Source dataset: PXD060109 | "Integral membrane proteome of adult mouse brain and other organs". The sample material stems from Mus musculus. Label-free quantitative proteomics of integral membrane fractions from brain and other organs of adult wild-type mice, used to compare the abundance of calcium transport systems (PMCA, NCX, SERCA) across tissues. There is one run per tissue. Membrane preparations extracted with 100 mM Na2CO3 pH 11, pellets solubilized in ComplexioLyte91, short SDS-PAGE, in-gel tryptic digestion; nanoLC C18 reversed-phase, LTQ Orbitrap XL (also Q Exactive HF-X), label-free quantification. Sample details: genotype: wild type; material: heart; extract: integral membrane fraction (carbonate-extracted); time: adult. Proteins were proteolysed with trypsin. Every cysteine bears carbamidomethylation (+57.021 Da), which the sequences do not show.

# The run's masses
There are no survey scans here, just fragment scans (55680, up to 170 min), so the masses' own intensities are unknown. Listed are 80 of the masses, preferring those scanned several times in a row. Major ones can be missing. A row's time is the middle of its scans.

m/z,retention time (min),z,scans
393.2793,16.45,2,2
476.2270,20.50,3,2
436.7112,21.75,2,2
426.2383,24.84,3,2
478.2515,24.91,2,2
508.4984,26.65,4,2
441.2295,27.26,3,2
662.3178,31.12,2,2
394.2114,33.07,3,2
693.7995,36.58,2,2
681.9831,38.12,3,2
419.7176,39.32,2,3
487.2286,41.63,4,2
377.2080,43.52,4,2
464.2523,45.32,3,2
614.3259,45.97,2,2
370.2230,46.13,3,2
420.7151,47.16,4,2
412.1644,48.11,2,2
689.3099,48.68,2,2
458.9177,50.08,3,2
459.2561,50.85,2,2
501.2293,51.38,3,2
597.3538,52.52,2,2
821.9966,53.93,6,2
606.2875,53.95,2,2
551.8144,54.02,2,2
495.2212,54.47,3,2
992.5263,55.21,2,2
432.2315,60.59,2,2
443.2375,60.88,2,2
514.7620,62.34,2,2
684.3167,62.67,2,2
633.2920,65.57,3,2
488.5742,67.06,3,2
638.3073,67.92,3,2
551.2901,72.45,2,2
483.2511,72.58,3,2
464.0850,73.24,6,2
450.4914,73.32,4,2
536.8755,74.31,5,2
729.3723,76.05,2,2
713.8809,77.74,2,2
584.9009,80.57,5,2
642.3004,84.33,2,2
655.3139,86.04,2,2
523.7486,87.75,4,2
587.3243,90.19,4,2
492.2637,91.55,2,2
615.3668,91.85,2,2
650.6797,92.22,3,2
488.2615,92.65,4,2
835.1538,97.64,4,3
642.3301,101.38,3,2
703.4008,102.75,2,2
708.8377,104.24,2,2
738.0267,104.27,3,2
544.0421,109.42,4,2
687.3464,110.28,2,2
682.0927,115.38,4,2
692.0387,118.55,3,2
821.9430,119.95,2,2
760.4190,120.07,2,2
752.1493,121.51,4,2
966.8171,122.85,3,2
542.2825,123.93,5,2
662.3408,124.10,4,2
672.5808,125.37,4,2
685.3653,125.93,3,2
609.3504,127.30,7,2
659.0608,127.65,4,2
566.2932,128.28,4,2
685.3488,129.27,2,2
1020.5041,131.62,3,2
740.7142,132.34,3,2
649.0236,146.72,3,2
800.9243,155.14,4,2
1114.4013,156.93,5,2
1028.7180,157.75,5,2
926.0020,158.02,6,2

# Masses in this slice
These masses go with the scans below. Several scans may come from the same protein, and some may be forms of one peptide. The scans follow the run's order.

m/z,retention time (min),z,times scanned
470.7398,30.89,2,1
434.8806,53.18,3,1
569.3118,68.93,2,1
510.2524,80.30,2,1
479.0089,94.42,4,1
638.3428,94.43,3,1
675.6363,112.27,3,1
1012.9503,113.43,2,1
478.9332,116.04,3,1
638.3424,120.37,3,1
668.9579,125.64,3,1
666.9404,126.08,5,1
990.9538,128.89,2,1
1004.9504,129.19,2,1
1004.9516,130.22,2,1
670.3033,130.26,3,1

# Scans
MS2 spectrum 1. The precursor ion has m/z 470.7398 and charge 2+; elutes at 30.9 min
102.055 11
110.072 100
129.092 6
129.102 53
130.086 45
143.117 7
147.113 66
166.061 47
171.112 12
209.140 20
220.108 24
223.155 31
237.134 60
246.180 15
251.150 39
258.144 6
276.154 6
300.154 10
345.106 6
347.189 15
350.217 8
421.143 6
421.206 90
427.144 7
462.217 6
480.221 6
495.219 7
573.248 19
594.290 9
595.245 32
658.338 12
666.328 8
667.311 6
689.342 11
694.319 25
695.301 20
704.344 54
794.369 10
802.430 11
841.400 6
Sequences that fit:
#1 VHLT(fo)DAEK [fairly high]
Peaks accounted for:
102.06,immonium E
110.07,immonium H
129.10,y1-18
130.09,y1-17
147.11,y1
209.14,a2
223.16,internal HL-28
237.13,b2
251.15,internal HL
258.14,y2-18
276.15,y2
347.19,y3
350.22,b3
421.21,y7^2
462.22,y4
495.22,internal HLT(fo)D
573.25,y5-18
594.29,b5
704.34,y6
794.37,b7
841.40,y7

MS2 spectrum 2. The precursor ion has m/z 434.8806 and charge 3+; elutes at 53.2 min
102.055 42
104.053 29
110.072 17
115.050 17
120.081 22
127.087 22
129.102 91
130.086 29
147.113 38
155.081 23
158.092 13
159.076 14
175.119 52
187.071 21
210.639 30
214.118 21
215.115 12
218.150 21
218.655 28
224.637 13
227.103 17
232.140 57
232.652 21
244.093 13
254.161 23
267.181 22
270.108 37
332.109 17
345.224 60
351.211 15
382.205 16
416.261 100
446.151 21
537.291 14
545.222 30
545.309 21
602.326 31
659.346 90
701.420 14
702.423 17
Sequences that fit:
#1 VNSDEVGGEALGR [high]
Peaks accounted for:
102.06,immonium E
115.05,internal GG
158.09,y1-17
159.08,internal GE-28
175.12,y1
187.07,internal GE
214.12,b2
215.12,y2-17
232.14,y2
244.09,internal GGE
332.11,internal SDE
345.22,y3
416.26,y4
446.15,internal NSDE
545.22,b5
545.31,y5
602.33,y6
659.35,y7

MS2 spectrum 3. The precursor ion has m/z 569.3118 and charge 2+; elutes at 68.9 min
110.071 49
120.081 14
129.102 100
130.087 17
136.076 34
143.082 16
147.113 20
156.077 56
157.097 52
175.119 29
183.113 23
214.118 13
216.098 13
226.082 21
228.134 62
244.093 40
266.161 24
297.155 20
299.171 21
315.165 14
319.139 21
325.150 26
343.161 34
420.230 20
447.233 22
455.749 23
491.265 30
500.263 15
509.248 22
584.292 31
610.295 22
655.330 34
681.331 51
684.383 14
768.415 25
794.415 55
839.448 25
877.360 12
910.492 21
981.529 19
Sequences that fit:
#1 GVAAALAHKYH [high]
Peaks accounted for:
110.07,immonium H
129.10,a2
136.08,immonium Y
143.08,internal AA
156.08,y1
157.10,b2
214.12,internal AAA
228.13,b3
266.16,internal HK
299.17,b4
319.14,y2
420.23,y7^2
447.23,y3
455.75,y8^2
491.27,y9^2
500.26,internal AHKY
584.29,y4
655.33,y5
768.42,y6
839.45,y7
910.49,y8
981.53,y9

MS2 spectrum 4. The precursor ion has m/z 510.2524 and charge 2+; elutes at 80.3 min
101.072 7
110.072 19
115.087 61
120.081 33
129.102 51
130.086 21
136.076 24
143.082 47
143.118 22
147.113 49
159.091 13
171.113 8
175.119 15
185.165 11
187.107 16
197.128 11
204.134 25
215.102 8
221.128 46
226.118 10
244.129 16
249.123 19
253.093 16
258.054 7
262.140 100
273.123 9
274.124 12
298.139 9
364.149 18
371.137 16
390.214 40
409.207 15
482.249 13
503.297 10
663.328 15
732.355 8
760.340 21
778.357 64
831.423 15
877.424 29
Sequences that fit:
#1 AAVS(fo)CLWGK [fairly high]
Peaks accounted for:
115.09,a2
129.10,y1-18
130.09,y1-17
143.08,b2
143.12,internal AV-28
147.11,y1
159.09,immonium W
171.11,internal AV
187.11,y2-17
204.13,y2
215.10,internal VS(fo)
274.12,internal CL
390.21,y3
503.30,y4
663.33,y5
760.34,y6-18
778.36,y6
877.42,y7

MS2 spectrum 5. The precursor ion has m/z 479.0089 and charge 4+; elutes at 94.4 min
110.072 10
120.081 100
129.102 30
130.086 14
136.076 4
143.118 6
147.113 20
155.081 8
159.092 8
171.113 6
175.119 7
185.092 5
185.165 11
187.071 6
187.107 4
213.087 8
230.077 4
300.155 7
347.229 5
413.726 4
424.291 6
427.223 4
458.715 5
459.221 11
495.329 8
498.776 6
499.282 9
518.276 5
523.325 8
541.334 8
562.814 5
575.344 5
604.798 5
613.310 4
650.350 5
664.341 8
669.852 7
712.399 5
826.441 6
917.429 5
Sequences that fit:
#1 (fo)-KVITAFNDGLNHLDSLK [low]
#2 KVIT(fo)AFNDGLNHLDSLK [very low]
#3 K(fo)VITAFNDGLNHLDSLK [very low]
Localization is not certain.
Fragments explained for the first candidate:
110.07,immonium H
120.08,immonium F
129.10,a1
130.09,y1-17
143.12,internal GL-28
147.11,y1
171.11,internal GL
230.08,internal ND
347.23,y3
413.73,y7^2
498.78,y9^2
523.33,b5-18
541.33,b5
575.34,y5
604.80,y11-17^2
613.31,y11^2
669.85,b12^2
712.40,y6
826.44,y7

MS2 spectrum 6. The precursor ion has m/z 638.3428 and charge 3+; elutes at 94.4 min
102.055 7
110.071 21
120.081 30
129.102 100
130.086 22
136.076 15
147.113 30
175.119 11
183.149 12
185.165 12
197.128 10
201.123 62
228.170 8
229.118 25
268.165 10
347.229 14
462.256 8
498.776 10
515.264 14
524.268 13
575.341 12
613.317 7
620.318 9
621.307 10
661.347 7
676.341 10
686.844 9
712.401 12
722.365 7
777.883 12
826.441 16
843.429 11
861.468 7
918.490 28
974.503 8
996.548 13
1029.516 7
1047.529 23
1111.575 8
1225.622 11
Sequences that fit:
#1 KVIT(fo)AFNDGLNHLDSLK [fairly high]
Peaks accounted for:
110.07,immonium H
120.08,immonium F
129.10,y1-18
130.09,y1-17
147.11,y1
201.12,internal SL
228.17,b2
229.12,internal LD
347.23,y3
462.26,y4
498.78,y9^2
575.34,y5
613.32,y11^2
686.84,y12^2
712.40,y6
722.37,y13^2
777.88,y14-18^2
826.44,y7
843.43,y15^2
974.50,b9
996.55,y9
1111.58,y10
1225.62,y11

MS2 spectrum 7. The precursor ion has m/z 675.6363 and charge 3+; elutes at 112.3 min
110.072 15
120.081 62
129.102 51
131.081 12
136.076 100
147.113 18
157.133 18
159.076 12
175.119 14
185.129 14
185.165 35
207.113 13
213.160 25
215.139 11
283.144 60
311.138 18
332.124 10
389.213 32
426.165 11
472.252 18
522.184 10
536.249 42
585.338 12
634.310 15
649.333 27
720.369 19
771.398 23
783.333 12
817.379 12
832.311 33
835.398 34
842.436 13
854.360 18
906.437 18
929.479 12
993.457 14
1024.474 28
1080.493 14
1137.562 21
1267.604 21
Sequences that fit:
#1 YFDSFGDLSSAS(fo)AIM(ox)GNAK [fairly high]
Peaks accounted for:
120.08,immonium F
129.10,y1-18
131.08,internal SA-28
136.08,immonium Y
147.11,y1
157.13,internal AI-28
159.08,internal SA
185.13,internal AI
283.14,a2
311.14,b2
389.21,y4
426.17,b3
472.25,y5-64
536.25,y5
585.34,y6-64
649.33,y6
720.37,y7
771.40,y8-64
817.38,y8-18
832.31,b7
835.40,y8
842.44,y9-64
906.44,y9
993.46,y10
1080.49,y11

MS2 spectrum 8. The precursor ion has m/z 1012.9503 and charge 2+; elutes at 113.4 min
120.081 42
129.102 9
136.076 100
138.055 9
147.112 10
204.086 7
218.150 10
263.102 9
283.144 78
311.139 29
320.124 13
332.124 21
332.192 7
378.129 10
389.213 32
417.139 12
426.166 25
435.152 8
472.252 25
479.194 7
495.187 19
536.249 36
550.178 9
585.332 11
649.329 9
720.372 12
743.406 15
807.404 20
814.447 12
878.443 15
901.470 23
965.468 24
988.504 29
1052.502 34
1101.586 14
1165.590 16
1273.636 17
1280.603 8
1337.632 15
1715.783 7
Same neutral mass as scan 7, in a different charge state. A modification may sit on another residue here, which would move the fragments between the two sites. Recurring here: scan 7's b2, b3, y1, y4, y5, y6 and y7.
Sequences that fit:
#1 YFDS(fo)FGDLSSASAIM(ox)GNAK [medium]
Peaks accounted for:
120.08,immonium F
129.10,y1-18
136.08,immonium Y
147.11,y1
218.15,y2
263.10,internal FD
283.14,a2
311.14,b2
320.12,internal S(fo)FG
332.19,y3
378.13,internal FDS(fo)
389.21,y4
426.17,b3
435.15,internal DS(fo)FG
472.25,y5-64
536.25,y5
585.33,y6-64
649.33,y6
720.37,y7
743.41,y8-64
807.40,y8
878.44,y9
901.47,y10-64
965.47,y10
988.50,y11-64
1052.50,y11
1101.59,y12-64
1165.59,y12
1273.64,y14-64
1280.60,y13
1337.63,y14

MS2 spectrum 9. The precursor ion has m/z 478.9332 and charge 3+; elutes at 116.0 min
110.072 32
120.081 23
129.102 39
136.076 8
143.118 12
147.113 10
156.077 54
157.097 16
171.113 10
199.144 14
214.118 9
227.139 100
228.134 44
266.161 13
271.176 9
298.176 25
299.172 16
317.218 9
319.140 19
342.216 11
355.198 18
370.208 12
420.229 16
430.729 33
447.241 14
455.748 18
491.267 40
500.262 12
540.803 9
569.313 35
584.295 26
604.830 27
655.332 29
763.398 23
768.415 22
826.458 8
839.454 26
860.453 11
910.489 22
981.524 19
Compared with scan 3, this peptide measures about 297.17 Da heavier. The peaks in common include that scan's y5, y6, y7, y7^2, y8, y8^2, y9 and y9^2.
Sequences that fit:
#1 (fo)-VVAGVAAALAHKYH [fairly high]
Peaks accounted for:
110.07,immonium H
129.10,internal GV-28
136.08,immonium Y
143.12,internal VA-28
156.08,y1
157.10,internal GV
171.11,internal VA
199.14,a2
214.12,internal AAA
227.14,b2
228.13,internal VAG
266.16,internal HK
298.18,b3
299.17,internal AGVA
319.14,y2
355.20,b4
420.23,y7^2
455.75,y8^2
491.27,y9^2
500.26,internal AHKY
540.80,y10^2
569.31,y11^2
584.30,y4
604.83,y12^2
655.33,y5
768.42,y6
839.45,y7
910.49,y8
981.52,y9

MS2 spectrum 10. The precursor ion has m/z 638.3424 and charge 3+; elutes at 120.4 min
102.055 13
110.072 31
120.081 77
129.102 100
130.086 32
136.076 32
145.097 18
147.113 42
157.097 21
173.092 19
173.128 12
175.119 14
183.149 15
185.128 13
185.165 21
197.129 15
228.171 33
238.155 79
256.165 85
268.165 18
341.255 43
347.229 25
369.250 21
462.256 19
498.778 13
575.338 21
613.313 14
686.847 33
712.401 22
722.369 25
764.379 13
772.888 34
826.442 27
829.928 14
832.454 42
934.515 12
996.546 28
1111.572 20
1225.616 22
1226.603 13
The same precursor as scan 6, but 26 min later. A modification may sit on another residue here, which would move the fragments between the two sites. The peaks in common include scan 6's y7, y9, y9^2, y10, y11, y11^2, y12^2 and y13^2.
Sequences that fit:
#1 (fo)-KVITAFNDGLNHLDSLK [medium]
#2 K(fo)VITAFNDGLNHLDSLK [very low]
Localization is not certain.
Fragments explained for the first candidate:
110.07,immonium H
120.08,immonium F
129.10,a1
130.09,y1-17
145.10,internal TA-28
147.11,y1
157.10,b1
173.09,internal TA
185.13,b3^2
228.17,a2
238.16,b2-18
256.17,b2
341.26,a3
347.23,y3
369.25,b3
462.26,y4
498.78,y9^2
575.34,y5
613.31,y11^2
686.85,y12^2
712.40,y6
722.37,y13^2
764.38,y14-17^2
772.89,y14^2
826.44,y7
996.55,y9
1111.57,y10
1225.62,y11

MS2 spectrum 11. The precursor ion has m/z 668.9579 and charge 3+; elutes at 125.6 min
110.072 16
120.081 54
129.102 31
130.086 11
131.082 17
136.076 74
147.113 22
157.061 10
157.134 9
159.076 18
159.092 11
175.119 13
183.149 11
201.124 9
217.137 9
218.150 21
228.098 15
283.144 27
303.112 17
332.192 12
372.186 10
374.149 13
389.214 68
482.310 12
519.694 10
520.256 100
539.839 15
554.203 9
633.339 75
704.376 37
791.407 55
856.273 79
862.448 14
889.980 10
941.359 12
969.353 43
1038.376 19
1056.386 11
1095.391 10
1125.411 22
Sequences that fit:
#1 YFDSFGDLSSASAIMGNAK plus an aluminium ion in place of three protons (+23.958 Da), site not determined [fairly high]
Peaks accounted for:
120.08,immonium F
129.10,y1-18
130.09,y1-17
131.08,internal SA-28
136.08,immonium Y
147.11,y1
159.08,internal SA
201.12,y2-17
218.15,y2
283.14,a2
303.11,internal MGN
332.19,y3
372.19,y4-17
374.15,internal MGNA
389.21,y4
520.26,y5
633.34,y6
704.38,y7
791.41,y8
856.27,b7
862.45,y9
941.36,a8
969.35,b8
1038.38,b9-18
1056.39,b9
1125.41,b10-18

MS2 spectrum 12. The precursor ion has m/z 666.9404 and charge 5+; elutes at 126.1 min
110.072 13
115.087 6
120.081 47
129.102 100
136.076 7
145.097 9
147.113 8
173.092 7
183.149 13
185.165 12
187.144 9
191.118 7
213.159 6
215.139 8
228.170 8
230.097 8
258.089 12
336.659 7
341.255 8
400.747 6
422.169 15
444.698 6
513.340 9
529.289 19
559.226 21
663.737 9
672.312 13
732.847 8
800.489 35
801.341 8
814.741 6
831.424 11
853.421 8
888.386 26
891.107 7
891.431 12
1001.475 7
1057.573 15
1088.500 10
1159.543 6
Sequences that fit:
#1 KVITAFNDGLNHLDSLKGTFASLSELHCDK [high]
Peaks accounted for:
110.07,immonium H
120.08,immonium F
129.10,y1-18
145.10,internal TA-28
147.11,y1
173.09,internal TA
185.17,internal VI-28
187.14,internal IT-28
213.16,internal VI
215.14,internal IT
228.17,b2
336.66,y5^2
341.26,b3
422.17,y3
444.70,y7^2
513.34,b5
559.23,y4
672.31,y5
732.85,y13^2
814.74,y22^3
853.42,y15^2
888.39,y7
891.11,y24^3
1001.48,y8
1088.50,y9
1159.54,y10

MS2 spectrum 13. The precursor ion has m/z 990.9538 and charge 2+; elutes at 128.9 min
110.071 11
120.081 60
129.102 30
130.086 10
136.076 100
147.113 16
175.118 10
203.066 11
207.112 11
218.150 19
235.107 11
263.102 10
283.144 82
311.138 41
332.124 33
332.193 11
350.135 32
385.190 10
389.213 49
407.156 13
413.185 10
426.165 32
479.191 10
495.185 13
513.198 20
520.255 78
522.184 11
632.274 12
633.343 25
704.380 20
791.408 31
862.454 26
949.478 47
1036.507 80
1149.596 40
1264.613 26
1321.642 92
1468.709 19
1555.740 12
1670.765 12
Compared with scan 11, this peptide measures about 23.96 Da lighter. Shared peaks include that scan's y1, y2, y3, y4, y5, y6, y7 and y8.
Sequences that fit:
#1 YFDSFGDLSSASAIMGNAK [high]
Peaks accounted for:
120.08,immonium F
129.10,y1-18
130.09,y1-17
136.08,immonium Y
147.11,y1
203.07,internal DS
207.11,internal SF-28
218.15,y2
235.11,internal SF
263.10,internal FD
283.14,a2
311.14,b2
332.12,internal FDS-18
332.19,y3
350.14,internal FDS
389.21,y4
407.16,internal DSFG
426.17,b3
495.19,b4-18
513.20,b4
520.26,y5
633.34,y6
704.38,y7
791.41,y8
949.48,y10
1036.51,y11
1149.60,y12
1264.61,y13
1321.64,y14
1468.71,y15
1555.74,y16
1670.77,y17

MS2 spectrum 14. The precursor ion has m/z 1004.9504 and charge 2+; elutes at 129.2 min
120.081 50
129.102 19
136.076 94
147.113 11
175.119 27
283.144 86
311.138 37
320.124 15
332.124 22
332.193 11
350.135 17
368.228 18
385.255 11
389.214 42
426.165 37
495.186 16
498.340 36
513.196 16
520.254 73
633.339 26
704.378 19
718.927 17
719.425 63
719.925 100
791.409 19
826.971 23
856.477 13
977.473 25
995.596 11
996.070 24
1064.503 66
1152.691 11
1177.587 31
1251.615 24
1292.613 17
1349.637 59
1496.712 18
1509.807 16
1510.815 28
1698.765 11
Relative to scan 7, the neutral mass is about 16.00 Da lighter. The peaks in common include scan 7's b2, b3, y1 and y4. Moved by the same mass: scan 7's y5 to 520.25, y6 to 633.34, y7 to 704.38, y10 to 977.47, y11 to 1064.50.
Sequences that fit:
#1 YFDSFGDLSS(fo)ASAIMGNAK [fairly high]
Peaks accounted for:
120.08,immonium F
129.10,y1-18
136.08,immonium Y
147.11,y1
283.14,a2
311.14,b2
320.12,internal FGD
332.12,internal FDS-18
332.19,y3
350.14,internal FDS
389.21,y4
426.17,b3
495.19,b4-18
513.20,b4
520.25,y5
633.34,y6
704.38,y7
791.41,y8
977.47,y10
1064.50,y11
1177.59,y12
1292.61,y13
1349.64,y14
1496.71,y15
1698.77,y17

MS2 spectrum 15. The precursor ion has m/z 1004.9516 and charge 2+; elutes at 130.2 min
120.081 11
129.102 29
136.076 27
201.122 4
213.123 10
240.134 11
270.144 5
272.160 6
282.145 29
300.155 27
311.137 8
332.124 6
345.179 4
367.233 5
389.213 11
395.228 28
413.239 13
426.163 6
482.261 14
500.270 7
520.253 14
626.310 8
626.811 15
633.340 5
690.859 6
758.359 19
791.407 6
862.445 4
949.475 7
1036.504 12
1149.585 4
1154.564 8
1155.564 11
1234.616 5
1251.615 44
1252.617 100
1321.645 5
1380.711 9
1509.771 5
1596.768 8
The same precursor as scan 14. A modification may sit on another residue here, which would move the fragments between the two sites. The peaks in common include that scan's b2, b3, y4, y5, y6 and y8.
Sequences that fit:
#1 YFDS(fo)FGDLSSASAIMGNAK [fairly high]
Peaks accounted for:
120.08,immonium F
129.10,y1-18
136.08,immonium Y
201.12,y2-17
272.16,internal SAI
311.14,b2
389.21,y4
426.16,b3
520.25,y5
633.34,y6
791.41,y8
862.45,y9
949.48,y10
1036.50,y11
1149.59,y12
1321.65,y14

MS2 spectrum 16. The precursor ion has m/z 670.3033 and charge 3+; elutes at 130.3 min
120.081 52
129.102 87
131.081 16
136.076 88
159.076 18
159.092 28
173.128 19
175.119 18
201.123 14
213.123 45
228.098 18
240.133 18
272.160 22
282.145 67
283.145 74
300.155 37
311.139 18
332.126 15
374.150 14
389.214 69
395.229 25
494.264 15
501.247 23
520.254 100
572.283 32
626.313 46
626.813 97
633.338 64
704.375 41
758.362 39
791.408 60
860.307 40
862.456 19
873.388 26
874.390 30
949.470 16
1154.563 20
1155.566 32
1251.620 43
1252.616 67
Same neutral mass as scan 15, in a different charge state and at about the same time. Recurring here: scan 15's b2, y4, y5, y6, y8 and y10.
Sequences that fit:
#1 YFDS(fo)FGDLSSASAIMGNAK [medium]
Peaks accounted for:
120.08,immonium F
129.10,y1-18
131.08,internal SA-28
136.08,immonium Y
159.08,internal SA
201.12,y2-17
272.16,internal SAI
283.15,a2
311.14,b2
374.15,internal MGNA
389.21,y4
520.25,y5
633.34,y6
704.38,y7
791.41,y8
860.31,b7
949.47,y10

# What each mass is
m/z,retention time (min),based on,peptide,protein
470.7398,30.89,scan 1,VHLT(fo)DAEK,Hbb-b1 (or a close relative)
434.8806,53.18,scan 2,VNSDEVGGEALGR,Hbb-b1 (or a close relative)
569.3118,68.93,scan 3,GVAAALAHKYH,a variant or close relative of Hbb-b1
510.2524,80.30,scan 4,AAVS(fo)CLWGK,Hbb-b1 (or a close relative)
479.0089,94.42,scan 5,(fo)-KVITAFNDGLNHLDSLK (site uncertain),Hbb-b1 (or a close relative)
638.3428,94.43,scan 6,KVIT(fo)AFNDGLNHLDSLK,Hbb-b1 (or a close relative)
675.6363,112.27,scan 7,YFDSFGDLSSAS(fo)AIM(ox)GNAK,Hbb-b1 (or a close relative)
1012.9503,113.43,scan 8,YFDS(fo)FGDLSSASAIM(ox)GNAK (uncertain),"Hbb-b1 (or a close relative), if the peptide is right"
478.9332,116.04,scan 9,(fo)-VVAGVAAALAHKYH,a variant or close relative of Hbb-b1
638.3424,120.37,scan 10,(fo)-KVITAFNDGLNHLDSLK (site uncertain),Hbb-b1 (or a close relative)
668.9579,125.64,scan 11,"YFDSFGDLSSASAIMGNAK and an aluminium ion in place of three protons (+23.958 Da), position not fixed by the fragments",Hbb-b1 (or a close relative)
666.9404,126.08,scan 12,KVITAFNDGLNHLDSLKGTFASLSELHCDK,Hbb-b1 (or a close relative)
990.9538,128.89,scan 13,YFDSFGDLSSASAIMGNAK,Hbb-b1 (or a close relative)
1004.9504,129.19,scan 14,YFDSFGDLSS(fo)ASAIMGNAK,Hbb-b1 (or a close relative)
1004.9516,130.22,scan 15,YFDS(fo)FGDLSSASAIMGNAK,Hbb-b1 (or a close relative)
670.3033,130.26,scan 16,YFDS(fo)FGDLSSASAIMGNAK (uncertain),"Hbb-b1 (or a close relative), if the peptide is right"

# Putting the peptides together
- Scans 1, 2, 3, 4, 5, 6, 7, 9, 10, 11, 12, 13, 14 and 15: 8 peptides of Hemoglobin subunit beta-1 (Hbb-b1, P02088) or of its close relatives. Scans 8 and 16 may belong here too.